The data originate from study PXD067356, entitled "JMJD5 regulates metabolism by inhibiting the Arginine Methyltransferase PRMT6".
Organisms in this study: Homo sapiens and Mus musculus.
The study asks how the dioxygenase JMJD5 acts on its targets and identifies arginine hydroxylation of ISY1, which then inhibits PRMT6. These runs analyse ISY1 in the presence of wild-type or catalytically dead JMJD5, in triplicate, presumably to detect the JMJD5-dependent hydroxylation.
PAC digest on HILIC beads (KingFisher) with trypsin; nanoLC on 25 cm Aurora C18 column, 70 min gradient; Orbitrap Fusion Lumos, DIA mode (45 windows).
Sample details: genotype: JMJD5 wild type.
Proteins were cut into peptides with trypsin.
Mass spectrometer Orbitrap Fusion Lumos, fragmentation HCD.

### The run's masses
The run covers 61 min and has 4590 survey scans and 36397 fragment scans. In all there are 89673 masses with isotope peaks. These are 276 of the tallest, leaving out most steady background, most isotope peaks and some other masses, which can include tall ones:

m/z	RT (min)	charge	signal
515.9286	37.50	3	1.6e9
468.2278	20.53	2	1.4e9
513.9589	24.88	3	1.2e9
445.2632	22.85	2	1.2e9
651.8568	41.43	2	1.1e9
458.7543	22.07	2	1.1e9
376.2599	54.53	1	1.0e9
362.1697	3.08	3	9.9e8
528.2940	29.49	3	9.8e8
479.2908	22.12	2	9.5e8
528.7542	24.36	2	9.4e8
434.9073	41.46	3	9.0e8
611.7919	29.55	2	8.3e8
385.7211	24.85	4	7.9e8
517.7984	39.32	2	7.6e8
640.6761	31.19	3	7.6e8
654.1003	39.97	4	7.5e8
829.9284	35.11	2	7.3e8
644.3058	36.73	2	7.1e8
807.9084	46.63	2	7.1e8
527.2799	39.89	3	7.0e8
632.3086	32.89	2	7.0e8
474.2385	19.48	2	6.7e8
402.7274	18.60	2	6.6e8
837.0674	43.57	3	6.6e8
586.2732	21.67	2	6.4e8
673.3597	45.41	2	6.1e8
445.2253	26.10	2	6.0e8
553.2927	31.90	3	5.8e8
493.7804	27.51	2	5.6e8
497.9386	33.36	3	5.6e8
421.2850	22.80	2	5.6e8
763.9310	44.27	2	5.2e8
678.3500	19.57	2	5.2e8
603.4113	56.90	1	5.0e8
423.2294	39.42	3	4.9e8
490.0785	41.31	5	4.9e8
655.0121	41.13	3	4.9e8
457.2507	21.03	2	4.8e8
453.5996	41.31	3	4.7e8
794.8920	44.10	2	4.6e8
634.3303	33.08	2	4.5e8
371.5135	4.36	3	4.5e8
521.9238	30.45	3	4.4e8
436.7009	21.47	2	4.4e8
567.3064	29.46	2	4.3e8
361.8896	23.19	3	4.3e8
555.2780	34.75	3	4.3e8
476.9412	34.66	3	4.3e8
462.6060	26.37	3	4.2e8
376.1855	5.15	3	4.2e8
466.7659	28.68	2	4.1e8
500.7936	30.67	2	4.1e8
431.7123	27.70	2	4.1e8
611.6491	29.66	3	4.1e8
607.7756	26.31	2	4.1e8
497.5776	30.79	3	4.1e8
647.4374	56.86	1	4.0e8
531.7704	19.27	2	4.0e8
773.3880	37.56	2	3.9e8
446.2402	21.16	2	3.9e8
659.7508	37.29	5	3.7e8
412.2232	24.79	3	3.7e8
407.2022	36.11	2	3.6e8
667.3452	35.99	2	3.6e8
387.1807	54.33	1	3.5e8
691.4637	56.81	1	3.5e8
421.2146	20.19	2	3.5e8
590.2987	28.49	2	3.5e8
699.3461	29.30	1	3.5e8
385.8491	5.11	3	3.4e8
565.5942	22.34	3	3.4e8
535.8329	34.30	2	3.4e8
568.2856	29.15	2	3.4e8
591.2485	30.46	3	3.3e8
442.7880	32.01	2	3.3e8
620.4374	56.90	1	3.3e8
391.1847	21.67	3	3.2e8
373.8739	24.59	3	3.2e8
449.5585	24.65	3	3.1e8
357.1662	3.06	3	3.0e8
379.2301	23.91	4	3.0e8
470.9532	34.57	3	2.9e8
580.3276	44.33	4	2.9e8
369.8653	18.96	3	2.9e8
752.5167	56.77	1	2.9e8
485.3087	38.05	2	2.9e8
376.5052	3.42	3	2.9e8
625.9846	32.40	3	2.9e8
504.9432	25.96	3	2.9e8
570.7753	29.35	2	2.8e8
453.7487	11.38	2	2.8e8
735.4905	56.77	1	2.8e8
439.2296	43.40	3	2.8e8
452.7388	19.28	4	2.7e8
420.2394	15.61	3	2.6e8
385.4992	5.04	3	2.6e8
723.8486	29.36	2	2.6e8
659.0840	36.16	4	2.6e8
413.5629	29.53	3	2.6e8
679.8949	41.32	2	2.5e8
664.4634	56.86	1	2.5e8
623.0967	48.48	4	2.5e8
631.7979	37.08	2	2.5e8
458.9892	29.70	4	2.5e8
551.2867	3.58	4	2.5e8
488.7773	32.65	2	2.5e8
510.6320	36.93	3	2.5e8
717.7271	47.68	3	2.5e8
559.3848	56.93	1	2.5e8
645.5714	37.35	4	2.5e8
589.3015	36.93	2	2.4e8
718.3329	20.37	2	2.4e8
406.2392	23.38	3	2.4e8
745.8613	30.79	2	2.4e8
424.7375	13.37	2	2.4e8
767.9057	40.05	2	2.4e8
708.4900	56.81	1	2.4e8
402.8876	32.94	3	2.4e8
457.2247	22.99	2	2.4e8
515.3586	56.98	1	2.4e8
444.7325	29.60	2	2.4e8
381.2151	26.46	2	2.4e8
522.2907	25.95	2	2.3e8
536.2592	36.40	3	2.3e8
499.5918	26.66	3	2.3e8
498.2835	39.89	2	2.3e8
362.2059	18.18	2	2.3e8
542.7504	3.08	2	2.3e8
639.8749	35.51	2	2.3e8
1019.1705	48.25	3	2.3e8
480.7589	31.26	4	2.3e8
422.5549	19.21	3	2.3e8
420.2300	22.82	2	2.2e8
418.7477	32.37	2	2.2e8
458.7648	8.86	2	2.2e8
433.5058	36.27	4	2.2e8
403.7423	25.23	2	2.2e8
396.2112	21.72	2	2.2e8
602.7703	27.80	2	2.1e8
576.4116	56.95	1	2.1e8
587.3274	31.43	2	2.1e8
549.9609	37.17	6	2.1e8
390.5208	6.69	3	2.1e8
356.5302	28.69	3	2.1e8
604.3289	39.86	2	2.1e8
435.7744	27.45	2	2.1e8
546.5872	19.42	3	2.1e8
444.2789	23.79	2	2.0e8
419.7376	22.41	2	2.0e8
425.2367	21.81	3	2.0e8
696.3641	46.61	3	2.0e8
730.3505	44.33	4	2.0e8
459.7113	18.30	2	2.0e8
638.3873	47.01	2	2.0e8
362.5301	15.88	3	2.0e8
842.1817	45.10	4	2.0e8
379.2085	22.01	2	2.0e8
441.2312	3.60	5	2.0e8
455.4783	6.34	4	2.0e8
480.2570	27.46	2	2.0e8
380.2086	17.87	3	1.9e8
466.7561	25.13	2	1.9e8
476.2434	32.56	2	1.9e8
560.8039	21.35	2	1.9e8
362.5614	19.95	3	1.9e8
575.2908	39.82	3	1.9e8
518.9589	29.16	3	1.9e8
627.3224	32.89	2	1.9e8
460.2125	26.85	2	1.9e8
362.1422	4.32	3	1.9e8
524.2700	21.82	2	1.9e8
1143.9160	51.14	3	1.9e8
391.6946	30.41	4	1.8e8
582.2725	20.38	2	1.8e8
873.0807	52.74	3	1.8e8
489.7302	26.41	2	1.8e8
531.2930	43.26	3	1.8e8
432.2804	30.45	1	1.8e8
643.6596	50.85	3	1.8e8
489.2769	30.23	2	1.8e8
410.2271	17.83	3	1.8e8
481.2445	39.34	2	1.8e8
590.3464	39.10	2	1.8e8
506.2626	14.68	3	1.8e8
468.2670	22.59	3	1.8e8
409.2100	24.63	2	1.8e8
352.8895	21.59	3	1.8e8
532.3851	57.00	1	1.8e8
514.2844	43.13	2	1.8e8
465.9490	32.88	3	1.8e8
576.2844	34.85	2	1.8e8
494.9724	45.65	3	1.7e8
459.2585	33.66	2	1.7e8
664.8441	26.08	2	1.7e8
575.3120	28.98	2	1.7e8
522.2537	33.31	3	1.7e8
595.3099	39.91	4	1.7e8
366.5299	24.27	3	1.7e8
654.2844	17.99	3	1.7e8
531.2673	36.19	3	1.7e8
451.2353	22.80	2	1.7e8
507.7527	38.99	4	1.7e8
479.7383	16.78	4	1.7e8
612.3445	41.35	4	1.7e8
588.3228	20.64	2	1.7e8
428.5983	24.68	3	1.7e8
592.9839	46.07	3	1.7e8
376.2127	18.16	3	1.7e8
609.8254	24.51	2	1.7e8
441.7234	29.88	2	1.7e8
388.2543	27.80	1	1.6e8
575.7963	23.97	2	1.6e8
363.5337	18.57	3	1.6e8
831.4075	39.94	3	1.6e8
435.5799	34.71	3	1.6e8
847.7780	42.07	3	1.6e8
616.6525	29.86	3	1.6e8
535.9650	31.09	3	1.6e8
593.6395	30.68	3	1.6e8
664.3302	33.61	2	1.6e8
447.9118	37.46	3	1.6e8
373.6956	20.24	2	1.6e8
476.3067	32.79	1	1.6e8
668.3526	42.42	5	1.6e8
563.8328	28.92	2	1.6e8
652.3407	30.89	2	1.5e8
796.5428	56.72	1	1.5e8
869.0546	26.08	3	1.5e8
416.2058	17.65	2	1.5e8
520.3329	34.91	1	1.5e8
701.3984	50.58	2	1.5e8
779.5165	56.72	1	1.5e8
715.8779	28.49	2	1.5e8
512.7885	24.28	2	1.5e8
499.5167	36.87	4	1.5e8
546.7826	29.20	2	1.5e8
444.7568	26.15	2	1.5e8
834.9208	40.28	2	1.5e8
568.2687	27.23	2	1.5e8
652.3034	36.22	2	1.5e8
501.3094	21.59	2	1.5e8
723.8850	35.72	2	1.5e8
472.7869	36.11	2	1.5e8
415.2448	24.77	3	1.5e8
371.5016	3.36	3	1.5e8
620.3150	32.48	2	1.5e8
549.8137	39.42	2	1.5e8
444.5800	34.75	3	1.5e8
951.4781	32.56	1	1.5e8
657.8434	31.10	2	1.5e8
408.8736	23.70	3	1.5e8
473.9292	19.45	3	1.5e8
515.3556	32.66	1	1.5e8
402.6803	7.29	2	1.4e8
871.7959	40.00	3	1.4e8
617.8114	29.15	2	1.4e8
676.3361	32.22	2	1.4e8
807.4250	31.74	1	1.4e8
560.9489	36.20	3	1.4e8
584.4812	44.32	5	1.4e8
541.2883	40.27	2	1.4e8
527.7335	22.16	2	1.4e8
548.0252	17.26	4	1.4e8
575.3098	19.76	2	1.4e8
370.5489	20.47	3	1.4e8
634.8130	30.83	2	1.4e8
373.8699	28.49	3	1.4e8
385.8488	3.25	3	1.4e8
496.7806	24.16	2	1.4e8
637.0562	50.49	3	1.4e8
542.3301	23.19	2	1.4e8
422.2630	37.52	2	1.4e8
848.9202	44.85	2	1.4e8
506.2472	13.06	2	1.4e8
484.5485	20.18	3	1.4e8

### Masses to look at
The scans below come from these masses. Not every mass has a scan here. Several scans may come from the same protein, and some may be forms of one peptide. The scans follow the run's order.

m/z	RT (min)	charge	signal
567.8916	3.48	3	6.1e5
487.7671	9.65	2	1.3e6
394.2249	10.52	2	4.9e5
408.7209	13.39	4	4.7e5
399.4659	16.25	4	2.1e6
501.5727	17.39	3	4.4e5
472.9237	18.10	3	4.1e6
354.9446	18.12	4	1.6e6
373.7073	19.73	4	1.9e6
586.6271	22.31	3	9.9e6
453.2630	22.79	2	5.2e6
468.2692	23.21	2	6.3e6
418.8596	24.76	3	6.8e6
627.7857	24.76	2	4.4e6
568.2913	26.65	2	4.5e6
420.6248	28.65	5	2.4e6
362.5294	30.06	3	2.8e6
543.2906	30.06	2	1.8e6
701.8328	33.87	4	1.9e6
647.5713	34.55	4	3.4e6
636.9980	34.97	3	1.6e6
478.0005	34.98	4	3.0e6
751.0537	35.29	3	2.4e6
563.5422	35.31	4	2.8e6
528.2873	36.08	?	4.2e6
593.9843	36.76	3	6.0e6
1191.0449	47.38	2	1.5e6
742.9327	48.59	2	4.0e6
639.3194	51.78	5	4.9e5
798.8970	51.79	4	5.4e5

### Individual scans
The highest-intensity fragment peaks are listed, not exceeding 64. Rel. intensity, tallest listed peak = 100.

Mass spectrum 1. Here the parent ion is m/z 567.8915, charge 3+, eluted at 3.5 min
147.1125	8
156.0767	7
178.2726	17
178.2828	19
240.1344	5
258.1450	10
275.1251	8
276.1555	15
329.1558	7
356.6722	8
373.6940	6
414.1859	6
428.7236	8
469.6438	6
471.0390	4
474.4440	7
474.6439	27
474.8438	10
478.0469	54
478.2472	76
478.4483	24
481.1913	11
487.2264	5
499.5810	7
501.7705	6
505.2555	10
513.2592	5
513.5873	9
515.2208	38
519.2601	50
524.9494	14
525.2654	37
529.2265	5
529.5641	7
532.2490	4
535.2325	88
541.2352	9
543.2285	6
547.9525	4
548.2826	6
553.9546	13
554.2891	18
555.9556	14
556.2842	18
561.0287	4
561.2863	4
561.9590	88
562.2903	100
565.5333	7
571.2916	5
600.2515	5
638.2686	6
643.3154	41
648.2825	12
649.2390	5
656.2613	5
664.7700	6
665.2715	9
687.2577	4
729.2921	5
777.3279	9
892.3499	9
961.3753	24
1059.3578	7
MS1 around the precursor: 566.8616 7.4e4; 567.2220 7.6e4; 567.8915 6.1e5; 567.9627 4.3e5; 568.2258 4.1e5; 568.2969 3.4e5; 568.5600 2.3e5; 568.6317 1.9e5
Plausible peptides:
1) RGDGEKS[Phospho]DEENEEK, probability 0.99
Peak identities: 147.1125 [y1]; 276.1555 [y2]; 648.2825 [y5]; 777.3279 [y6]; 892.3499 [y7]; 1059.3578 [y8]; 687.2577 [y11^2]; 329.1558 [b3]; 515.2208 [b5]; 643.3154 [b6]; 649.2390 [b11^2]; 258.1450 [y2-H2O]; 961.3753 [y8-H3PO4]; 481.1913 [y8-H3PO4^2]; 638.2686 [y11-H3PO4^2]; 156.0767 [b3-H2O^2]; 356.6722 [b7-H3PO4^2]; 414.1859 [b8-H3PO4^2]; 543.2285 [b10-H3PO4^2]; 600.2515 [b11-H3PO4^2]; 664.7700 [b12-H3PO4^2]; 729.2921 [b13-H3PO4^2]; 487.2264 [a5]; 535.2325 [p-H3PO4^3]; 665.2715 [b12-H3PO4^2 iso1]

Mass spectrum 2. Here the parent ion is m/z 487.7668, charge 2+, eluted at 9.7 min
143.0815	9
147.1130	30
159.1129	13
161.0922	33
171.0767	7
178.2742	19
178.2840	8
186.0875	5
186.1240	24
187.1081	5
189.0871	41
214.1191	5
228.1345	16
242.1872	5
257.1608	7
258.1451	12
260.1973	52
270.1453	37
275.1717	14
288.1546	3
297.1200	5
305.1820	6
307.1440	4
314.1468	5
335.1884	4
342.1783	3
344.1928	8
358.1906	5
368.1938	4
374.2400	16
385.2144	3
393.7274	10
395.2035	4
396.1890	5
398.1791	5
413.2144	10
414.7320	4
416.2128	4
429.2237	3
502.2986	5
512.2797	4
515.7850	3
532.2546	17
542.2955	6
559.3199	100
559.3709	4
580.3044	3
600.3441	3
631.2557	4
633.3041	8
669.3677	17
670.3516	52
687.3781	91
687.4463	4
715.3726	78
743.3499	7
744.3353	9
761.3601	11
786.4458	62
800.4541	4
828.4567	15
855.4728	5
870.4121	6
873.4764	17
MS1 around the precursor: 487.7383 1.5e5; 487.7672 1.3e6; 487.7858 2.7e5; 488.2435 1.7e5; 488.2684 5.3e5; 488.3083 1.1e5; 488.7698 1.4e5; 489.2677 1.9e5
Plausible peptides:
1) TSVQGQVQK, probability 0.99
Peak identities: 147.1130 [y1]; 275.1717 [y2]; 374.2400 [y3]; 502.2986 [y4]; 559.3199 [y5]; 687.3781 [y6]; 344.1928 [y6^2]; 786.4458 [y7]; 393.7274 [y7^2]; 873.4764 [y8]; 189.0871 [b2]; 288.1546 [b3]; 416.2128 [b4]; 257.1608 [y2-H2O]; 258.1451 [y2-NH3]; 542.2955 [y5-NH3]; 670.3516 [y6-NH3]; 385.2144 [y7-NH3^2]; 855.4728 [y8-H2O]; 171.0767 [b2-H2O]; 270.1453 [b3-H2O]; 161.0922 [a2]; 159.1129 [int(SV-CO)]; 186.0875 [int(QG)]; 187.1081 [int(SV)]; 228.1345 [int(VQ)]; 314.1468 [int(QGQ)]; 413.2144 [int(VQGQ)]
Another precursor seems to contribute: NVQTPQC[Carbamidomethyl]K (2+, m/z 487.74): 214.1191 [b2]; 307.1440 [y2]; 342.1783 [b3]; 532.2546 [y4]; 633.3041 [y5]; 761.3601 [y6]

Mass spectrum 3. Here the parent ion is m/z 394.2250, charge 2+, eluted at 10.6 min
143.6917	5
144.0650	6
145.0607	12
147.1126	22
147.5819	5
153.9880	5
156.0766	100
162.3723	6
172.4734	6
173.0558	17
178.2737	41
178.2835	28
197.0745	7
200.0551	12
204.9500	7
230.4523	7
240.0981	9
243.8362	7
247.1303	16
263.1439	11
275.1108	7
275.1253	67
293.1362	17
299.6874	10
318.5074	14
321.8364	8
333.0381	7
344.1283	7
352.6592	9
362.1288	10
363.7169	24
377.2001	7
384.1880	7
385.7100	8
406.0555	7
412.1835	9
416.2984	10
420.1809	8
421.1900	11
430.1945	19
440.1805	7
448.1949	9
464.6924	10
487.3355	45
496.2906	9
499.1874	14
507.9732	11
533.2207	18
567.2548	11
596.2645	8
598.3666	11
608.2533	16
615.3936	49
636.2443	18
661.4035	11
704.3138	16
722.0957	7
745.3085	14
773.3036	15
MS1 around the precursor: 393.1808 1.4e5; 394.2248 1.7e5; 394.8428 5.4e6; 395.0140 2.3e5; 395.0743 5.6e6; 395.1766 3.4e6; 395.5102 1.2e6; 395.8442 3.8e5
Plausible peptides:
1) DGQALRK, probability 0.40
Peak identities: 147.1126 [y1]; 416.2984 [y3]; 487.3355 [y4]; 615.3936 [y5]; 173.0558 [b2]; 598.3666 [y5-NH3]; 299.6874 [y5-NH3^2]; 145.0607 [a2]; 385.7100 [p-NH3^2]

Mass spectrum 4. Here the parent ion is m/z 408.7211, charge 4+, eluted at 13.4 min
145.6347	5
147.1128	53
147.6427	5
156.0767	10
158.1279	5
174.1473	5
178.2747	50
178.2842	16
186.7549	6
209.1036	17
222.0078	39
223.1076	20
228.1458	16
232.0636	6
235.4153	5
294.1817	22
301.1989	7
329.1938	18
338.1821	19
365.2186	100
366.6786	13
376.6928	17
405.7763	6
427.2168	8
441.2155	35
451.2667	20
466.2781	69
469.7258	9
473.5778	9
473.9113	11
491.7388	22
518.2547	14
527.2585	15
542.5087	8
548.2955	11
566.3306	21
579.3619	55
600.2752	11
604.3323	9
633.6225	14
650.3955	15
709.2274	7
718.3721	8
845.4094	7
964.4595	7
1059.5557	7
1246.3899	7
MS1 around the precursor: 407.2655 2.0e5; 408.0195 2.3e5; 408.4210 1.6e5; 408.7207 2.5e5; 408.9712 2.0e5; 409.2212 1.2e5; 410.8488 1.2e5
Plausible peptides:
1) HAAQRSTETALYRK, probability 0.99
Peak identities: 147.1128 [y1]; 466.2781 [y3]; 579.3619 [y4]; 650.3955 [y5]; 209.1036 [b2]; 376.6928 [b7^2]; 441.2155 [b8^2]; 491.7388 [b9^2]; 527.2585 [b10^2]; 964.4595 [b9-H2O]; 518.2547 [b10-H2O^2]

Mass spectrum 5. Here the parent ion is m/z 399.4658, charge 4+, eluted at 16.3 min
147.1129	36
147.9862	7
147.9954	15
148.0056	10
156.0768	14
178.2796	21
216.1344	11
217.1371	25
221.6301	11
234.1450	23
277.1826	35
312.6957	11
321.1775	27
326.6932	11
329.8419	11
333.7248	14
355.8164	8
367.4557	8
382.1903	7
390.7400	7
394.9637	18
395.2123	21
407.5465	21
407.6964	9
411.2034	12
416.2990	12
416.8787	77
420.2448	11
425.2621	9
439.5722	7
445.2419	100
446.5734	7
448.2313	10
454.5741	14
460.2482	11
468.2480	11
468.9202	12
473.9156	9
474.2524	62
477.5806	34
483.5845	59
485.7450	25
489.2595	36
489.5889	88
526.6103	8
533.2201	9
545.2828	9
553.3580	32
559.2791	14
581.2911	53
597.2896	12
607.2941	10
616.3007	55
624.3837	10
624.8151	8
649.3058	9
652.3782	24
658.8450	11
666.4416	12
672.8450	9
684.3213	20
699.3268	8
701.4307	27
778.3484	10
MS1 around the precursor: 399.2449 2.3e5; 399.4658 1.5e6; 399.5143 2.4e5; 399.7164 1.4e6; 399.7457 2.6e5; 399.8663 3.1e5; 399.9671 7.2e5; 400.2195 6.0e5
Plausible peptides:
1) ERRQSSSRFNLSK, probability 0.30
Peak identities: 147.1129 [y1]; 234.1450 [y2]; 221.6301 [b3^2]; 329.8419 [b8^3]; 624.8151 [b10^2]; 416.8787 [b10^3]; 454.5741 [b11^3]; 483.5845 [b12^3]; 216.1344 [y2-H2O]; 407.6964 [b7-NH3^2]; 485.7450 [b8-NH3^2]; 559.2791 [b9-NH3^2]; 616.3007 [b10-NH3^2]; 672.8450 [b11-NH3^2]; 394.9637 [p-H2O^4]; 395.2123 [p-NH3^4]
Another precursor seems to contribute: SRGFSNEVSSK (3+, m/z 399.87): 321.1775 [y3]; 420.2448 [y4]; 448.2313 [b4]; 649.3058 [b6]; 778.3484 [b7]

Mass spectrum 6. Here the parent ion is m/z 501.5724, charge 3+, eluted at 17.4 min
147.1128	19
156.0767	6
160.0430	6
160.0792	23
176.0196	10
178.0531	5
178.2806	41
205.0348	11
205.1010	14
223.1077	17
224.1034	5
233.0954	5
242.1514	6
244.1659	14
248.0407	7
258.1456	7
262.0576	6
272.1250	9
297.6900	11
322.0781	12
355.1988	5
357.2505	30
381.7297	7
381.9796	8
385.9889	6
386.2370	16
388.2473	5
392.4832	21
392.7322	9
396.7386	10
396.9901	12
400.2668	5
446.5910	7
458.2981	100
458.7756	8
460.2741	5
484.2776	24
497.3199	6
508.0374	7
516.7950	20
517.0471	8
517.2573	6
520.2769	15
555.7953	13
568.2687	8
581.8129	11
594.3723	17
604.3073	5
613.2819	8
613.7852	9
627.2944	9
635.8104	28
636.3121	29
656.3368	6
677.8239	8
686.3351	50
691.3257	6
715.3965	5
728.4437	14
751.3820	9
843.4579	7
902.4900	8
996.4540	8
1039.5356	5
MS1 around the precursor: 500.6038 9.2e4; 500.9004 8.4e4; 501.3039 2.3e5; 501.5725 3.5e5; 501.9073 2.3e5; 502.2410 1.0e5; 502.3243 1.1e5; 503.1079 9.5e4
Plausible peptides:
1) MTC[Carbamidomethyl]AHC[Carbamidomethyl]RTPLQK, probability 0.99
Peak identities: 147.1128 [y1]; 902.4900 [y7]; 520.2769 [y8^2]; 555.7953 [y9^2]; 635.8104 [y10^2]; 686.3351 [y11^2]; 233.0954 [b2]; 258.1456 [y2-NH3]; 627.2944 [y10-NH3^2]; 677.8239 [y11-NH3^2]; 205.1010 [a2]; 636.3121 [y10^2 iso1]

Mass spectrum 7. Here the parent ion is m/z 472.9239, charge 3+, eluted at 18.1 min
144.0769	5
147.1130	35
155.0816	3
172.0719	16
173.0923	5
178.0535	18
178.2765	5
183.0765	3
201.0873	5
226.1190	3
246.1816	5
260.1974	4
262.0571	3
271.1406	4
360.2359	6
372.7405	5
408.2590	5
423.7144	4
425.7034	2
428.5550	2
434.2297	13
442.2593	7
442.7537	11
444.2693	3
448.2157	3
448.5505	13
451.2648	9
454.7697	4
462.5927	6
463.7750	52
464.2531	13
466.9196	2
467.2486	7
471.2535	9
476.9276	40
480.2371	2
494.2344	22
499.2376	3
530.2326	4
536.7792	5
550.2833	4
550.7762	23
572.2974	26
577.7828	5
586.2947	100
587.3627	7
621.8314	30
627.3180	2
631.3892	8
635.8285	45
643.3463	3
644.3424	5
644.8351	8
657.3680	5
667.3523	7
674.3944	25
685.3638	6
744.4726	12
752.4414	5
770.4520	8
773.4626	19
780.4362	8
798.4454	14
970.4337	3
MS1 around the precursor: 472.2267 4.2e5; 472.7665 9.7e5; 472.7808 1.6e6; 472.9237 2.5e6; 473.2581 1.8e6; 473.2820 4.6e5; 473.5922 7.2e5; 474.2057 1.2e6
Plausible peptides:
1) NGSRDRATELAVK, probability 0.99
Peak identities: 147.1130 [y1]; 246.1816 [y2]; 444.2693 [y8^2]; 172.0719 [b2]; 530.2326 [b5]; 494.2344 [b9^2]; 550.7762 [b10^2]; 586.2947 [b11^2]; 635.8285 [b12^2]; 643.3463 [y12-NH3^2]; 970.4337 [b9-NH3]; 577.7828 [b11-NH3^2]; 627.3180 [b12-NH3^2]; 144.0769 [a2]; 466.9196 [p-H2O^3]; 467.2486 [p-NH3^3]

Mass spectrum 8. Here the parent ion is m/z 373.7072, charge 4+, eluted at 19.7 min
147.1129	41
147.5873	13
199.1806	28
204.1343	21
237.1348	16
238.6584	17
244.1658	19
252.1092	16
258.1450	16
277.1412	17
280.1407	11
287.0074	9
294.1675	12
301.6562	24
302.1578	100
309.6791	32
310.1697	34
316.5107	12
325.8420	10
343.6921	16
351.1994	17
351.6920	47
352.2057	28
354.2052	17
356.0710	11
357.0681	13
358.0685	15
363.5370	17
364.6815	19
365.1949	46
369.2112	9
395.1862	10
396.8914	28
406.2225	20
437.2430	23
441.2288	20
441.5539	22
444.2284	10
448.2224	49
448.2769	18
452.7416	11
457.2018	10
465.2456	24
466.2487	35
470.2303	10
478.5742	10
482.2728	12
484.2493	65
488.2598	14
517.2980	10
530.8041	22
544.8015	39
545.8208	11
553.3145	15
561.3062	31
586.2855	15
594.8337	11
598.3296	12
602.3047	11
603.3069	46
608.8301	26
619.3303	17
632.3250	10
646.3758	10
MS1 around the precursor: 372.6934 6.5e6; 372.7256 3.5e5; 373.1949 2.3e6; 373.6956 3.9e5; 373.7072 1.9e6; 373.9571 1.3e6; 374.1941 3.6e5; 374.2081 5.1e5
Plausible peptides:
1) HRPLDERALQEK, probability 0.99
Peak identities: 147.1129 [y1]; 517.2980 [y4]; 437.2430 [y7^2]; 294.1675 [b2]; 147.5873 [b2^2]; 619.3303 [b5]; 310.1697 [b5^2]; 452.7416 [b7^2]; 488.2598 [b8^2]; 325.8420 [b8^3]; 544.8015 [b9^2]; 363.5370 [b9^3]; 608.8301 [b10^2]; 406.2225 [b10^3]; 258.1450 [y2-H2O]; 277.1412 [b2-NH3]; 602.3047 [b5-NH3]; 301.6562 [b5-NH3^2]; 444.2284 [b7-NH3^2]; 482.2728 [int(RPLD)]

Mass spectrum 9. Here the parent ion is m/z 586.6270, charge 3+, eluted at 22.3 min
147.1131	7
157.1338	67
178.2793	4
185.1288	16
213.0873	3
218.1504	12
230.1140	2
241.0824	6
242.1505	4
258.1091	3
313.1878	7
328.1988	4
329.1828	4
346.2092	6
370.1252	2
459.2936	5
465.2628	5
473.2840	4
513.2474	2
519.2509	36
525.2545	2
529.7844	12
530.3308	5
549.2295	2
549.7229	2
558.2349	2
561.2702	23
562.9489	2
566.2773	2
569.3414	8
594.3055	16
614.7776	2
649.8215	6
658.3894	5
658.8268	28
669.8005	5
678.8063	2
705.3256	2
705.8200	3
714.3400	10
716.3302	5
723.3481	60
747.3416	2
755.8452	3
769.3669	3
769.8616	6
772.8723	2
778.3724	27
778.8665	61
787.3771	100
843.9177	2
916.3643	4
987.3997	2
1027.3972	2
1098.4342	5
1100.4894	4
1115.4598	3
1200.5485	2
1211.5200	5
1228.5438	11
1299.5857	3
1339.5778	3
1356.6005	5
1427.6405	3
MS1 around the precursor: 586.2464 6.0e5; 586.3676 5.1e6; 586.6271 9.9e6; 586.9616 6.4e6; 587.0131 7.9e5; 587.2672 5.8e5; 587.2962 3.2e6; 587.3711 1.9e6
Plausible peptides:
1) AIQEEEERDQALQAK, probability 0.99
Peak identities: 147.1131 [y1]; 218.1504 [y2]; 346.2092 [y3]; 459.2936 [y4]; 530.3308 [y5]; 658.3894 [y6]; 465.2628 [y8^2]; 529.7844 [y9^2]; 594.3055 [y10^2]; 658.8268 [y11^2]; 723.3481 [y12^2]; 787.3771 [y13^2]; 525.2545 [y13^3]; 843.9177 [y14^2]; 562.9489 [y14^3]; 185.1288 [b2]; 313.1878 [b3]; 1100.4894 [b9]; 1228.5438 [b10]; 614.7776 [b10^2]; 1299.5857 [b11]; 328.1988 [y3-H2O]; 329.1828 [y3-NH3]; 649.8215 [y11-H2O^2]; 714.3400 [y12-H2O^2]; 778.3724 [y13-H2O^2]; 778.8665 [y13-NH3^2]; 1211.5200 [b10-NH3]; 157.1338 [a2]; 1200.5485 [a10]; 230.1140 [int(QE-CO)]; 242.1505 [int(IQ)]; 258.1091 [int(QE)]

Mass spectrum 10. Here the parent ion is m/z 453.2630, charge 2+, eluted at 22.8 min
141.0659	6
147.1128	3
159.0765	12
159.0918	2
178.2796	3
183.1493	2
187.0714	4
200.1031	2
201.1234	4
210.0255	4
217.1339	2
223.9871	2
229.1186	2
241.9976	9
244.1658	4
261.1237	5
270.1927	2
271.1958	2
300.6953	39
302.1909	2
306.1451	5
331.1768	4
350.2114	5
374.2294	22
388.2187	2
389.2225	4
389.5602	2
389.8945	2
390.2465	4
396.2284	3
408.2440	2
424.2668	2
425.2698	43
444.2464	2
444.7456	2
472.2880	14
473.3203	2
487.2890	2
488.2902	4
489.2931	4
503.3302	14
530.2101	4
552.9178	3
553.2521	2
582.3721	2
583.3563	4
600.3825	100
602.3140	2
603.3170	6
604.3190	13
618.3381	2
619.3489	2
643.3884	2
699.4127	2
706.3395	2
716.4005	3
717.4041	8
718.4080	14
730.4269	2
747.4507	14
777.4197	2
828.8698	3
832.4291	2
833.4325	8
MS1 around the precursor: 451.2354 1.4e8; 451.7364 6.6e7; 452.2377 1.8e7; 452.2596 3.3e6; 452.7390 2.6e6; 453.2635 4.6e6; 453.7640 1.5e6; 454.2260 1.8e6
Plausible peptides:
1) SAFPLSRK, probability 0.99
Peak identities: 147.1128 [y1]; 390.2465 [y3]; 503.3302 [y4]; 600.3825 [y5]; 300.6953 [y5^2]; 747.4507 [y6]; 374.2294 [y6^2]; 159.0765 [b2]; 306.1451 [b3]; 603.3170 [b6]; 582.3721 [y5-H2O]; 583.3563 [y5-NH3]; 730.4269 [y6-NH3]; 141.0659 [b2-H2O]; 201.1234 [int(LS)]

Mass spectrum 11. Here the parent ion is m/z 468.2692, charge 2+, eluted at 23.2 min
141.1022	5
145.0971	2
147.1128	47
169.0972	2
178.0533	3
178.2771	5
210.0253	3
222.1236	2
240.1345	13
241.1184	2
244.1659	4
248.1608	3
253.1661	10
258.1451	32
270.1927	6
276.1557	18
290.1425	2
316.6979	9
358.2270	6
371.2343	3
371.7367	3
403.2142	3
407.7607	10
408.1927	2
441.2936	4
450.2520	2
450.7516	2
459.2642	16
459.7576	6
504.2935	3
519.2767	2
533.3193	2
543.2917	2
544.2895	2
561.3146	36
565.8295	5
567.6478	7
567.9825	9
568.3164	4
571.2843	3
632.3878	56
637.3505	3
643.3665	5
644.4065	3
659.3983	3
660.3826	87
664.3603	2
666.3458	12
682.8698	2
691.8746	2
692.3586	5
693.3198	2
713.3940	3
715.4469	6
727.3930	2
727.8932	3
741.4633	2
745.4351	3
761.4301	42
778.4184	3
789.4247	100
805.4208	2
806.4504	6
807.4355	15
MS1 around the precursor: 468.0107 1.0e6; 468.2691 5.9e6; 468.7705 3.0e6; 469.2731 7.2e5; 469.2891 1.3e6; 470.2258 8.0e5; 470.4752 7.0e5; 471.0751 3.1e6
Plausible peptides:
1) LRFSGVEK, probability 0.99
Peak identities: 147.1128 [y1]; 276.1557 [y2]; 519.2767 [y5]; 666.3458 [y6]; 270.1927 [b2]; 504.2935 [b4]; 561.3146 [b5]; 660.3826 [b6]; 789.4247 [b7]; 258.1451 [y2-H2O]; 805.4208 [y7-NH3]; 403.2142 [y7-NH3^2]; 253.1661 [b2-NH3]; 544.2895 [b5-NH3]; 533.3193 [a5]; 632.3878 [a6]; 761.4301 [a7]; 459.2642 [p-H2O^2]; 459.7576 [p-NH3^2]

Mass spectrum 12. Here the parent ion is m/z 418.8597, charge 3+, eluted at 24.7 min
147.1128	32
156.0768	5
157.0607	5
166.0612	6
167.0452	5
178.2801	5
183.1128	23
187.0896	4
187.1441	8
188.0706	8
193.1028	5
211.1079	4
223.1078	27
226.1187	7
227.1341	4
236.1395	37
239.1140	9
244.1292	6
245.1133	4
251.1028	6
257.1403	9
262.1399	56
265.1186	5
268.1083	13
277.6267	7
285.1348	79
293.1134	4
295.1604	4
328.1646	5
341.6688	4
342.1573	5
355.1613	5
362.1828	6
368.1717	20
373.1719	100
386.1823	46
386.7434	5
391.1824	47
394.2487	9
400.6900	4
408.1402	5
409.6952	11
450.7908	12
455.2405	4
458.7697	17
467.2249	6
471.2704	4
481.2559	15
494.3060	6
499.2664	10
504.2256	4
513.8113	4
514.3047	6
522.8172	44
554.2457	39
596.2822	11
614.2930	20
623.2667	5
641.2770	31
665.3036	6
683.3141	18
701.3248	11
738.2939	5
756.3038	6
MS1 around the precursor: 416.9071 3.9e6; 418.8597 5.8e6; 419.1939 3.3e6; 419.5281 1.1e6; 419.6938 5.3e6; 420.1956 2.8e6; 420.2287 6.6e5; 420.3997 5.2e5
Plausible peptides:
1) FHTLDSYEDK, probability 0.99
Peak identities: 147.1128 [y1]; 262.1399 [y2]; 391.1824 [y3]; 554.2457 [y4]; 277.6267 [y4^2]; 641.2770 [y5]; 756.3038 [y6]; 285.1348 [b2]; 386.1823 [b3]; 499.2664 [b4]; 614.2930 [b5]; 701.3248 [b6]; 244.1292 [y2-H2O]; 245.1133 [y2-NH3]; 373.1719 [y3-H2O]; 187.0896 [y3-H2O^2]; 623.2667 [y5-H2O]; 738.2939 [y6-H2O]; 368.1717 [b3-H2O]; 481.2559 [b4-H2O]; 596.2822 [b5-H2O]; 683.3141 [b6-H2O]; 342.1573 [b6-H2O^2]; 257.1403 [a2]; 471.2704 [a4]; 223.1078 [int(SY-CO)]; 239.1140 [int(HT)]; 251.1028 [int(SY)]; 265.1186 [int(YE-CO)]; 293.1134 [int(YE)]; 408.1402 [int(YED)]; 467.2249 [int(HTLD)]

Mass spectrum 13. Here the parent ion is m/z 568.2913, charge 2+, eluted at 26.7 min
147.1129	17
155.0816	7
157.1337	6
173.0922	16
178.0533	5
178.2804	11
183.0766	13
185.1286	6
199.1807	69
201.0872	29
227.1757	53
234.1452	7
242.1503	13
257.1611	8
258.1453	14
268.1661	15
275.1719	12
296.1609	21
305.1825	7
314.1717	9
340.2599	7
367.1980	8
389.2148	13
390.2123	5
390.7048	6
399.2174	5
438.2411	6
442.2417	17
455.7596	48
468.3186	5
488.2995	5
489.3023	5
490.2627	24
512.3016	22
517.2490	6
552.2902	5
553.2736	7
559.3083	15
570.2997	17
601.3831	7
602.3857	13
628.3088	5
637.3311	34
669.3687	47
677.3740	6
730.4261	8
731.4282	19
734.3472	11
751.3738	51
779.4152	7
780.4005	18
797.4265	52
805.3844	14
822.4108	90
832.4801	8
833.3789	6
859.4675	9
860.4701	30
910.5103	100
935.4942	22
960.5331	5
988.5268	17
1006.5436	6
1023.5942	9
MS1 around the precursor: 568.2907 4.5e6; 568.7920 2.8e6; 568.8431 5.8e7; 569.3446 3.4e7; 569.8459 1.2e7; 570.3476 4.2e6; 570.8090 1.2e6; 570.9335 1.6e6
Plausible peptides:
1) EAIANFTNQK, probability 0.99
Peak identities: 147.1129 [y1]; 275.1719 [y2]; 389.2148 [y3]; 490.2627 [y4]; 637.3311 [y5]; 751.3738 [y6]; 822.4108 [y7]; 935.4942 [y8]; 201.0872 [b2]; 314.1717 [b3]; 257.1611 [y2-H2O]; 258.1453 [y2-NH3]; 734.3472 [y6-NH3]; 805.3844 [y7-NH3]; 988.5268 [y9-H2O]; 183.0766 [b2-H2O]; 296.1609 [b3-H2O]; 367.1980 [b4-H2O]; 628.3088 [b6-H2O]; 173.0922 [a2]
Another precursor seems to contribute: RAFLIEEQK (2+, m/z 567.32): 488.2995 [b4]; 601.3831 [b5]; 730.4261 [b6]; 859.4675 [b7]

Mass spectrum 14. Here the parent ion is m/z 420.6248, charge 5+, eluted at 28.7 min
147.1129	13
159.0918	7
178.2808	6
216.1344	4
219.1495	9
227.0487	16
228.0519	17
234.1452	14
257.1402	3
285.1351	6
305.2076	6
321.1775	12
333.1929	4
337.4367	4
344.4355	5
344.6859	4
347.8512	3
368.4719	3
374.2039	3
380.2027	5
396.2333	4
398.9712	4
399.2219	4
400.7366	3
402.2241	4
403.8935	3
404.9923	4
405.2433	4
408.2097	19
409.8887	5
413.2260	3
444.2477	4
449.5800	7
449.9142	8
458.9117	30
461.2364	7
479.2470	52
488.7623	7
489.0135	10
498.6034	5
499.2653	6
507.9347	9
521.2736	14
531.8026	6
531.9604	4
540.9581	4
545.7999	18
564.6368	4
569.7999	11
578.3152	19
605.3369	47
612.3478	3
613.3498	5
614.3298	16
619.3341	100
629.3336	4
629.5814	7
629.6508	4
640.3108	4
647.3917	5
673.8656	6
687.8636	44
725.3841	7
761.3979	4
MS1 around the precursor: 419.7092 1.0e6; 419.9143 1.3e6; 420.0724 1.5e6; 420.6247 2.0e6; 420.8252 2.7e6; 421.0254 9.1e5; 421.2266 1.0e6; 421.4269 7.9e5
Plausible peptides:
1) FHARPRFEPVHFVASSSK, probability 0.99
Peak identities: 147.1129 [y1]; 234.1452 [y2]; 321.1775 [y3]; 408.2097 [y4]; 479.2470 [y5]; 578.3152 [y6]; 725.3841 [y7]; 285.1351 [b2]; 521.2736 [b8^2]; 347.8512 [b8^3]; 569.7999 [b9^2]; 380.2027 [b9^3]; 619.3341 [b10^2]; 413.2260 [b10^3]; 687.8636 [b11^2]; 458.9117 [b11^3]; 761.3979 [b12^2]; 507.9347 [b12^3]; 540.9581 [b13^3]; 564.6368 [b14^3]; 216.1344 [y2-H2O]; 461.2364 [y5-H2O]; 257.1402 [a2]

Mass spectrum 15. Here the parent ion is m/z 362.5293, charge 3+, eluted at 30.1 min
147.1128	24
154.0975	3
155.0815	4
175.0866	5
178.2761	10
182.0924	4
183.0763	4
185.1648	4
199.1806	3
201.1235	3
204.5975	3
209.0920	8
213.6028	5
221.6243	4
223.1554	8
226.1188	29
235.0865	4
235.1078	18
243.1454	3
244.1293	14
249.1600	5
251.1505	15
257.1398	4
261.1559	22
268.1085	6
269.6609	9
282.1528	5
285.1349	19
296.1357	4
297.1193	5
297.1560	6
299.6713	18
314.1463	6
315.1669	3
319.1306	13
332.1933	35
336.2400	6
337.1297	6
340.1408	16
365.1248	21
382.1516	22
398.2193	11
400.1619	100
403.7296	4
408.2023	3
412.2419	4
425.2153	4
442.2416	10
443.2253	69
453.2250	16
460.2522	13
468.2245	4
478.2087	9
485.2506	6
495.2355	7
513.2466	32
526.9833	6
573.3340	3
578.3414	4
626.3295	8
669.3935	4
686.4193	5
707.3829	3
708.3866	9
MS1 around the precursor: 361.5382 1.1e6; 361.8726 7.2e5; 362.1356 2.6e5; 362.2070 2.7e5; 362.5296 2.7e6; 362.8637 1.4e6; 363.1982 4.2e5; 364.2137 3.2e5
Plausible peptides:
1) DFHLIQANK, probability 0.99
Peak identities: 147.1128 [y1]; 261.1559 [y2]; 332.1933 [y3]; 460.2522 [y4]; 573.3340 [y5]; 686.4193 [y6]; 412.2419 [y7^2]; 400.1619 [b3]; 513.2466 [b4]; 626.3295 [b5]; 243.1454 [y2-H2O]; 244.1293 [y2-NH3]; 315.1669 [y3-NH3]; 442.2416 [y4-H2O]; 443.2253 [y4-NH3]; 669.3935 [y6-NH3]; 403.7296 [y7-NH3^2]; 382.1516 [b3-H2O]; 495.2355 [b4-H2O]; 235.1078 [a2]; 485.2506 [a4]; 223.1554 [int(HL-CO)]; 251.1505 [int(HL)]; 257.1398 [int(FH-CO)]; 285.1349 [int(FH)]; 314.1463 [int(QAN)]; 398.2193 [int(FHL)]

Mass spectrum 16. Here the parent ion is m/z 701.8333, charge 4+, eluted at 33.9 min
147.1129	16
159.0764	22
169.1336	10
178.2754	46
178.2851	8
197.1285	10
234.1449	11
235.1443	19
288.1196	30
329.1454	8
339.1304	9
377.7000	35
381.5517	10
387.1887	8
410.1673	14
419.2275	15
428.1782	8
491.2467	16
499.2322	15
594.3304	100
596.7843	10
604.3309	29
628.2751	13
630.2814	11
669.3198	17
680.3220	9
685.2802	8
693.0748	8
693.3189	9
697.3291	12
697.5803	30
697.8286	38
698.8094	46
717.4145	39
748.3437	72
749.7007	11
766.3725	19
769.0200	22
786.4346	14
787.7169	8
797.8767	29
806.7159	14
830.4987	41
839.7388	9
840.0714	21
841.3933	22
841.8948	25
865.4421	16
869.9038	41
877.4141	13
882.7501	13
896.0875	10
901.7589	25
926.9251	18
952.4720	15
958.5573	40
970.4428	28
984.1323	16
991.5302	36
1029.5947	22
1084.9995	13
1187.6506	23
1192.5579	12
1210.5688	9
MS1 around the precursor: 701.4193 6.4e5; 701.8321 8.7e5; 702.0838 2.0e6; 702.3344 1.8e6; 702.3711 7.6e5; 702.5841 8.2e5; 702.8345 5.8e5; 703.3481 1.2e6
Plausible peptides:
1) TGEVLHEVSNGSVVHRLC[Carbamidomethyl]SDSC[Carbamidomethyl]FSK, probability 0.99
Peak identities: 147.1129 [y1]; 234.1449 [y2]; 628.2751 [y5]; 630.2814 [y10^2]; 698.8094 [y11^2]; 748.3437 [y12^2]; 499.2322 [y12^3]; 797.8767 [y13^2]; 841.3933 [y14^2]; 869.9038 [y15^2]; 926.9251 [y16^2]; 970.4428 [y17^2]; 680.3220 [y18^3]; 769.0200 [y20^3]; 806.7159 [y21^3]; 839.7388 [y22^3]; 882.7501 [y23^3]; 901.7589 [y24^3]; 159.0764 [b2]; 288.1196 [b3]; 387.1887 [b4]; 766.3725 [b7]; 865.4421 [b8]; 952.4720 [b9]; 1210.5688 [b12]; 1192.5579 [b12-H2O]; 596.7843 [b12-H2O^2]; 697.3291 [p-H2O^4]; 697.5803 [p-NH3^4]; 697.8286 [p-NH3^4 iso1]; 840.0714 [y22^3 iso1]; 841.8948 [y14^2 iso1]

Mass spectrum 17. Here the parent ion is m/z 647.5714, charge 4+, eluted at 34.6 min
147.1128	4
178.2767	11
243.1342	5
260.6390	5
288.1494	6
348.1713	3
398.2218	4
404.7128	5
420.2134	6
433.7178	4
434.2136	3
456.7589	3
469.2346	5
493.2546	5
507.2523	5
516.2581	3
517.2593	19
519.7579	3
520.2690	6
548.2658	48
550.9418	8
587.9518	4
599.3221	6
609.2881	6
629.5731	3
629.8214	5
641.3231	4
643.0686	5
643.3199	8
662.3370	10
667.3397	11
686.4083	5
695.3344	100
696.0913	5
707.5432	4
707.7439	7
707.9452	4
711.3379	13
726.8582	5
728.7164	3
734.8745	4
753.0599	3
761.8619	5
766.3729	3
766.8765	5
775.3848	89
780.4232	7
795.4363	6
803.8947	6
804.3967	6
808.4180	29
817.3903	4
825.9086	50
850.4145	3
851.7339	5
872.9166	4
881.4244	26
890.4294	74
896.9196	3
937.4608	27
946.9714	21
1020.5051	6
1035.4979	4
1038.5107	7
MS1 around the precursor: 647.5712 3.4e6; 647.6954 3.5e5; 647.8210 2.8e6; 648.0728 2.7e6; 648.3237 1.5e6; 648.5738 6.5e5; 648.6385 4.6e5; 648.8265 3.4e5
Plausible peptides:
1) RMPYFIETPEERQDIERYSK, probability 0.99
Peak identities: 147.1128 [y1]; 795.4363 [y6]; 398.2218 [y6^2]; 662.3370 [y10^2]; 726.8582 [y11^2]; 825.9086 [y13^2]; 550.9418 [y13^3]; 890.4294 [y14^2]; 946.9714 [y15^2]; 1020.5051 [y16^2]; 288.1494 [b2]; 548.2658 [b4]; 695.3344 [b5]; 348.1713 [b5^2]; 808.4180 [b6]; 404.7128 [b6^2]; 937.4608 [b7]; 469.2346 [b7^2]; 1038.5107 [b8]; 519.7579 [b8^2]; 775.3848 [b12^2]; 517.2593 [b12^3]; 896.9196 [b14^2]; 817.3903 [y13-NH3^2]; 881.4244 [y14-H2O^2]; 766.3729 [b12-H2O^2]; 520.2690 [a4]; 667.3397 [a5]; 780.4232 [a6]; 643.0686 [p-H2O^4]; 643.3199 [p-NH3^4]; 243.1342 [int(IE)]; 766.8765 [b12-H2O^2 iso1]

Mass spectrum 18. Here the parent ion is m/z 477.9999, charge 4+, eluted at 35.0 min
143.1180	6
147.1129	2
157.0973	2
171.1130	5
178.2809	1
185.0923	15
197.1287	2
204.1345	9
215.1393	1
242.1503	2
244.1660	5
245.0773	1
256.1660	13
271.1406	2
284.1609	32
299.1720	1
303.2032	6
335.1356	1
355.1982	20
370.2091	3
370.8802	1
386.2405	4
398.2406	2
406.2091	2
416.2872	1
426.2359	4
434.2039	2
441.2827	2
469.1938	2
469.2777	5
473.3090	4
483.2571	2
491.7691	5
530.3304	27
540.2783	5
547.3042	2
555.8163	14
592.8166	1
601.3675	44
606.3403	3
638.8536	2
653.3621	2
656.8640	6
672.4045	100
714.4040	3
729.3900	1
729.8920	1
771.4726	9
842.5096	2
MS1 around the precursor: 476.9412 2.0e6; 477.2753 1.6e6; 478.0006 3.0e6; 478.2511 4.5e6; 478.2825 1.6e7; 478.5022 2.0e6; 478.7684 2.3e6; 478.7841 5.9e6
Plausible peptides:
1) VGNYYTTPIYRFRMK, probability 0.90
Peak identities: 147.1129 [y1]; 555.8163 [y8^2]; 370.8802 [y8^3]; 606.3403 [y9^2]; 656.8640 [y10^2]; 157.0973 [b2]; 271.1406 [b3]; 434.2039 [b4]; 547.3042 [y8-NH3^2]; 729.3900 [y11-H2O^2]; 406.2091 [a4]; 729.8920 [y11-H2O^2 iso1]

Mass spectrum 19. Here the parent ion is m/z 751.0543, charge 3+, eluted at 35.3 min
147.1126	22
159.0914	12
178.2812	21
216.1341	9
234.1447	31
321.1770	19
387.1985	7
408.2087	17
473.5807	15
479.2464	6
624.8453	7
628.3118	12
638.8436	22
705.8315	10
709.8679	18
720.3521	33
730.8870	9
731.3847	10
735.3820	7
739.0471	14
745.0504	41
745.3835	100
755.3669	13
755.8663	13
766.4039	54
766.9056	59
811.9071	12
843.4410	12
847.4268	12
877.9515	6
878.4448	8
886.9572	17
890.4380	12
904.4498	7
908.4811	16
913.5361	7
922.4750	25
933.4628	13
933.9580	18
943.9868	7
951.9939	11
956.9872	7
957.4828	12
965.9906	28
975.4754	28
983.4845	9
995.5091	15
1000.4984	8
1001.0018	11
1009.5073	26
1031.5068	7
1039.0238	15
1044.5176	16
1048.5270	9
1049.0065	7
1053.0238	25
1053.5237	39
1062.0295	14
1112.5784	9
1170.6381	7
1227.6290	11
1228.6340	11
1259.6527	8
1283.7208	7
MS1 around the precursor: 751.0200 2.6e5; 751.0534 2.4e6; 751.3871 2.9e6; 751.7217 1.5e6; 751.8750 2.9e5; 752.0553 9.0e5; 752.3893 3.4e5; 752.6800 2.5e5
Plausible peptides:
1) RTEIISRSWFPSAPGSASSSK, probability 0.99
Peak identities: 147.1126 [y1]; 234.1447 [y2]; 321.1770 [y3]; 408.2087 [y4]; 479.2464 [y5]; 720.3521 [y8]; 975.4754 [y11]; 387.1985 [b3]; 638.8436 [b10^2]; 730.8870 [b12^2]; 766.4039 [b13^2]; 843.4410 [b15^2]; 886.9572 [b16^2]; 922.4750 [b17^2]; 965.9906 [b18^2]; 1009.5073 [b19^2]; 1053.0238 [b20^2]; 216.1341 [y2-H2O]; 1039.0238 [y20-H2O^2]; 1112.5784 [b9-NH3]; 1259.6527 [b10-NH3]; 877.9515 [b16-H2O^2]; 878.4448 [b16-NH3^2]; 956.9872 [b18-H2O^2]; 957.4828 [b18-NH3^2]; 1000.4984 [b19-H2O^2]; 1001.0018 [b19-NH3^2]; 1044.5176 [b20-NH3^2]; 745.0504 [p-H2O^3]; 745.3835 [p-NH3^3]; 159.0914 [immonium W]; 731.3847 [b12^2 iso1]; 766.9056 [b13^2 iso1]; 1053.5237 [b20^2 iso1]

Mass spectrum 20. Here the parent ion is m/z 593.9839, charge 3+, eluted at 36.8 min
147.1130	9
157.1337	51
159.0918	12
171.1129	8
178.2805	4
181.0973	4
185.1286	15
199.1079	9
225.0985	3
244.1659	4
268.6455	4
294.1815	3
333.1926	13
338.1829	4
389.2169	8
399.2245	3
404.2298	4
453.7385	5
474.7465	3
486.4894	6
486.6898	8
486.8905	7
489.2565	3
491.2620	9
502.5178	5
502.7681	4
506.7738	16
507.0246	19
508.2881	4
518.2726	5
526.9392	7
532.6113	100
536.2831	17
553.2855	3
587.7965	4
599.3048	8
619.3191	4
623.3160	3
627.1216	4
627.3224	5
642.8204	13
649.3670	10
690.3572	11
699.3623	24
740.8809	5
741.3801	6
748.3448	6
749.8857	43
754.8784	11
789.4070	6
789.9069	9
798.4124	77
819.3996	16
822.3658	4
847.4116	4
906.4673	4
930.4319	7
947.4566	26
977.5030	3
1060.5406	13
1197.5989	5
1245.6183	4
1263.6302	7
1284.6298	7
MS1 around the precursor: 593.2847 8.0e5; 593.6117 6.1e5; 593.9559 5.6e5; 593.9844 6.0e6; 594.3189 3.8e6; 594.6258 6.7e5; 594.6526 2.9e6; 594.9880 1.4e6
Plausible peptides:
1) ALPTLSHIQEAQSAWK, probability 0.99
Peak identities: 147.1130 [y1]; 333.1926 [y2]; 404.2298 [y3]; 491.2620 [y4]; 619.3191 [y5]; 690.3572 [y6]; 819.3996 [y7]; 947.4566 [y8]; 1060.5406 [y9]; 1197.5989 [y10]; 599.3048 [y10^2]; 1284.6298 [y11]; 642.8204 [y11^2]; 699.3623 [y12^2]; 749.8857 [y13^2]; 798.4124 [y14^2]; 532.6113 [y14^3]; 185.1286 [b2]; 930.4319 [y8-NH3]; 740.8809 [y13-H2O^2]; 741.3801 [y13-NH3^2]; 789.4070 [y14-H2O^2]; 789.9069 [y14-NH3^2]; 157.1337 [a2]; 171.1129 [int(PT-CO)]; 181.0973 [int(PT-H2O)]; 199.1079 [int(PT)]; 225.0985 [int(SH)]; 338.1829 [int(LSH)]; 399.2245 [int(PTLS)]; 536.2831 [int(PTLSH)]; 649.3670 [int(PTLSHI)]; 159.0918 [immonium W]

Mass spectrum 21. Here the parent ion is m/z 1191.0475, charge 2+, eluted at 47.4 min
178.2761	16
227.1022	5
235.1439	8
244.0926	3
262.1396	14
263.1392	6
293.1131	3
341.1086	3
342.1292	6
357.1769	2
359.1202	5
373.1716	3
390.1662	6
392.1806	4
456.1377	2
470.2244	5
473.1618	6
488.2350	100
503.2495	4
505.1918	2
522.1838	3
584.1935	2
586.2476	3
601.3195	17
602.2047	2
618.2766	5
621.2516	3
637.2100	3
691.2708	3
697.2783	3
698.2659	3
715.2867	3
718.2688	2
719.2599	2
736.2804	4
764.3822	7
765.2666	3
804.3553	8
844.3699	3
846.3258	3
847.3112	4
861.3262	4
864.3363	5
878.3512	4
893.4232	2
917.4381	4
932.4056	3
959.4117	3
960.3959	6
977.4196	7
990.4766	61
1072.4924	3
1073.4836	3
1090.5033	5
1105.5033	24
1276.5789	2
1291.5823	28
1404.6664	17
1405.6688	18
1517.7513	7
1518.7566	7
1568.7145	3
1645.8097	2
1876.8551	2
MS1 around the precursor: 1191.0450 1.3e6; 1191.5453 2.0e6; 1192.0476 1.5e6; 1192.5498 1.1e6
Plausible peptides:
1) VYENDDQLLWDPEYLPEDK, probability 0.99
Peak identities: 262.1396 [y2]; 488.2350 [y4]; 601.3195 [y5]; 764.3822 [y6]; 893.4232 [y7]; 990.4766 [y8]; 1105.5033 [y9]; 1291.5823 [y10]; 1404.6664 [y11]; 1517.7513 [y12]; 1645.8097 [y13]; 263.1392 [b2]; 392.1806 [b3]; 621.2516 [b5]; 736.2804 [b6]; 864.3363 [b7]; 977.4196 [b8]; 1090.5033 [b9]; 1276.5789 [b10]; 373.1716 [y3-H2O]; 470.2244 [y4-H2O]; 718.2688 [b6-H2O]; 846.3258 [b7-H2O]; 847.3112 [b7-NH3]; 959.4117 [b8-H2O]; 960.3959 [b8-NH3]; 1072.4924 [b9-H2O]; 1073.4836 [b9-NH3]; 235.1439 [a2]; 227.1022 [int(PE)]; 244.0926 [int(EN)]; 293.1131 [int(YE)]; 341.1086 [int(END-H2O)]; 342.1292 [int(DPE)]; 357.1769 [int(DQL)]; 359.1202 [int(END)]; 390.1662 [int(PEY)]; 473.1618 [int(NDDQ)]; 503.2495 [int(PEYL)]; 505.1918 [int(DPEY)]; 522.1838 [int(YEND)]; 1405.6688 [y11 iso1]; 1518.7566 [y12 iso1]

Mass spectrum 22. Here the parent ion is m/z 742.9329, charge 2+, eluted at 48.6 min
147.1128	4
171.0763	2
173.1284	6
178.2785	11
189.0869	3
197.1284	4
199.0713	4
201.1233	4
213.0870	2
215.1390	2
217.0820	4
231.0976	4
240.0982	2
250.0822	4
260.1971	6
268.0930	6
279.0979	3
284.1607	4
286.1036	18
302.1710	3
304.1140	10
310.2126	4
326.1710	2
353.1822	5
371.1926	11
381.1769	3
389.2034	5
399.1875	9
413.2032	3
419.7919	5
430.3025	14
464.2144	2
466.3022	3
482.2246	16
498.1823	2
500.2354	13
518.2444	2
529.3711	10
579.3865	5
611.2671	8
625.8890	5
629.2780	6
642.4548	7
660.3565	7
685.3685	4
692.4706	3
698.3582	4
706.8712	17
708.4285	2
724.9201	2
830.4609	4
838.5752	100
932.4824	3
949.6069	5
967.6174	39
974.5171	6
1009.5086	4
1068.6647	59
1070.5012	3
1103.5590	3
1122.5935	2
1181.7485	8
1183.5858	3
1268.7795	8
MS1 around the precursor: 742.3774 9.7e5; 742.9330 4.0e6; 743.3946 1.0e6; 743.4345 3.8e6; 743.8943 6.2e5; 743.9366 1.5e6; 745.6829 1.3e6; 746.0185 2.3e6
Plausible peptides:
1) ESSLTEPVIVGLLK, probability 0.99
Peak identities: 147.1128 [y1]; 260.1971 [y2]; 430.3025 [y4]; 529.3711 [y5]; 642.4548 [y6]; 838.5752 [y8]; 419.7919 [y8^2]; 967.6174 [y9]; 1068.6647 [y10]; 1181.7485 [y11]; 1268.7795 [y12]; 217.0820 [b2]; 304.1140 [b3]; 518.2444 [b5]; 949.6069 [y9-H2O]; 625.8890 [y12-H2O^2]; 199.0713 [b2-H2O]; 286.1036 [b3-H2O]; 399.1875 [b4-H2O]; 500.2354 [b5-H2O]; 629.2780 [b6-H2O]; 189.0869 [a2]; 173.1284 [int(SL-CO)]; 197.1284 [int(PV)]; 201.1233 [int(SL)]; 213.0870 [int(TE-H2O)]; 215.1390 [int(LT)]; 231.0976 [int(TE)]; 284.1607 [int(SLT-H2O)]; 302.1710 [int(SLT)]; 310.2126 [int(PVI)]; 326.1710 [int(EPV)]; 389.2034 [int(SSLT)]; 466.3022 [int(PVIVG)]; 579.3865 [int(PVIVGL)]
Another precursor seems to contribute: YDVFRQLSLEGSGLGVEDLK (3+, m/z 742.39): 279.0979 [b2]; 660.3565 [y6]; 830.4609 [y8]; 974.5171 [y10]; 1009.5086 [b8]; 1103.5590 [y11]; 1122.5935 [b9]

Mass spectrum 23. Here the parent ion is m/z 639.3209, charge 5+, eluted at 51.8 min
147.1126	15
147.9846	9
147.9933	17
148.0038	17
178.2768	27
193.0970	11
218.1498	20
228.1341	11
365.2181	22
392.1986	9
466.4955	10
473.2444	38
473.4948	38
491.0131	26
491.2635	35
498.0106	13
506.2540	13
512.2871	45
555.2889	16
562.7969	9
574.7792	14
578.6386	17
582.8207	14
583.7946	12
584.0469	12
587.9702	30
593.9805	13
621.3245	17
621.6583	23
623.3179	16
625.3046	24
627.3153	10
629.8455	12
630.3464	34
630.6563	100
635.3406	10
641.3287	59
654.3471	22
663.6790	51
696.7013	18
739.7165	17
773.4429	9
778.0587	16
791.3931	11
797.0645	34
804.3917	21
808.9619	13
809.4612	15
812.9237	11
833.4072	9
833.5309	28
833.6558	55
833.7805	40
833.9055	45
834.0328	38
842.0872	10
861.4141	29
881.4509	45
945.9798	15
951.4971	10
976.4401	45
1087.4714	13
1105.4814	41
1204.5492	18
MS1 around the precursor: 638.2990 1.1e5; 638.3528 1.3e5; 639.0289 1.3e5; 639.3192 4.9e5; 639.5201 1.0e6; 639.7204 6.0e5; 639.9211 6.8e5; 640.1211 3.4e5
Plausible peptides:
1) FLNRHDLDLIC[Carbamidomethyl]RAHQVVEDGYEFFAK, probability 0.99
Peak identities: 147.1126 [y1]; 218.1498 [y2]; 365.2181 [y3]; 512.2871 [y4]; 641.3287 [y5]; 804.3917 [y6]; 861.4141 [y7]; 976.4401 [y8]; 1105.4814 [y9]; 1204.5492 [y10]; 392.1986 [b6^2]; 506.2540 [b8^2]; 562.7969 [b9^2]; 812.9237 [b13^2]; 881.4509 [b14^2]; 587.9702 [b14^3]; 630.6563 [b15^3]; 663.6790 [b16^3]; 696.7013 [b17^3]; 739.7165 [b18^3]; 778.0587 [b19^3]; 797.0645 [b20^3]; 623.3179 [y5-H2O]; 1087.4714 [y9-H2O]; 228.1341 [int(LN)]

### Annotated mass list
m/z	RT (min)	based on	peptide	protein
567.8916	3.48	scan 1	RGDGEKS[Phospho]DEENEEK	POLR3G
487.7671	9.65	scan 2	TSVQGQVQK	BMP2K
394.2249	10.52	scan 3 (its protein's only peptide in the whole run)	DGQALRK (only a guess)	Katnip, if the peptide is right (rests on one peptide)
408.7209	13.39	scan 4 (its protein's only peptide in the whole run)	HAAQRSTETALYRK	FKBP8 (rests on one peptide)
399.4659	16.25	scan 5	ERRQSSSRFNLSK (only a guess)	PPP2R5D, if the peptide is right
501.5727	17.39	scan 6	MTC[Carbamidomethyl]AHC[Carbamidomethyl]RTPLQK	ZMYM3
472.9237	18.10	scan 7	NGSRDRATELAVK	NKRF
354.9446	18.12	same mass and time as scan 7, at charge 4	NGSRDRATELAVK	NKRF
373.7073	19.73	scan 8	HRPLDERALQEK	WASHC1 (or a close relative)
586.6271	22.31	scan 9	AIQEEEERDQALQAK	YJU2B
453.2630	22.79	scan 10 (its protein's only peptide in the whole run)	SAFPLSRK	NKIRAS2 (rests on one peptide)
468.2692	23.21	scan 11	LRFSGVEK	ZMYM3
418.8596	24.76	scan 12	FHTLDSYEDK	YJU2B
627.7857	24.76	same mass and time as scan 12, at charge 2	FHTLDSYEDK	YJU2B
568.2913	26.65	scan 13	EAIANFTNQK	BMP2K
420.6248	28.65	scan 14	FHARPRFEPVHFVASSSK	NKRF
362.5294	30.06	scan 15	DFHLIQANK	MIER1
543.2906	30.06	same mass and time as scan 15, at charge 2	DFHLIQANK	MIER1
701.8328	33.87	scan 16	TGEVLHEVSNGSVVHRLC[Carbamidomethyl]SDSC[Carbamidomethyl]FSK	ZMYM3
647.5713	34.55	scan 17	RMPYFIETPEERQDIERYSK	POLR3G
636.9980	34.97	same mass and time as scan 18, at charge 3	VGNYYTTPIYRFRMK	YJU2B
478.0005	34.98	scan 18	VGNYYTTPIYRFRMK	YJU2B
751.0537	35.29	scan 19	RTEIISRSWFPSAPGSASSSK	YJU2B
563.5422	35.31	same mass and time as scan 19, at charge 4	RTEIISRSWFPSAPGSASSSK	YJU2B
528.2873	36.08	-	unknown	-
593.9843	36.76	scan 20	ALPTLSHIQEAQSAWK	YJU2B
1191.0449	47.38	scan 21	VYENDDQLLWDPEYLPEDK	MIER1
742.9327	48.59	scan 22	ESSLTEPVIVGLLK	PPP2R5D
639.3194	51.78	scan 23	FLNRHDLDLIC[Carbamidomethyl]RAHQVVEDGYEFFAK	PPP1CB
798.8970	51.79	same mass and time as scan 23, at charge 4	FLNRHDLDLIC[Carbamidomethyl]RAHQVVEDGYEFFAK	PPP1CB

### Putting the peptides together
- Scans 1 and 17: 2 peptides of DNA-directed RNA polymerase III subunit RPC7 (POLR3G, O15318). These scans cover residues 70-89 and 151-164 of its 223 residues.
- Scans 2 and 13: 2 peptides of BMP-2-inducible protein kinase (BMP2K, Q9NSY1). These scans cover residues 604-613 and 727-735 of its 1161 residues.
- Scans 6, 11 and 16: 3 peptides of Zinc finger MYM-type protein 3 (ZMYM3, Q14202). These scans cover residues 309-320, 415-439 and 646-653 of its 1370 residues.
- Scans 7 and 14: 2 peptides of NF-kappa-B-repressing factor (NKRF, O15226). These scans cover residues 51-68 and 260-272 of its 690 residues.
- Scans 9, 12, 18, 19 and 20: 5 peptides of Probable splicing factor YJU2B (YJU2B, P13994). These scans cover residues 76-90, 162-177, 196-210, 233-242 and 247-267 of its 396 residues.
- Scans 15 and 21: 2 peptides of Mesoderm induction early response protein 1 (MIER1, Q8N108). These scans cover residues 205-223 and 306-314 of its 512 residues.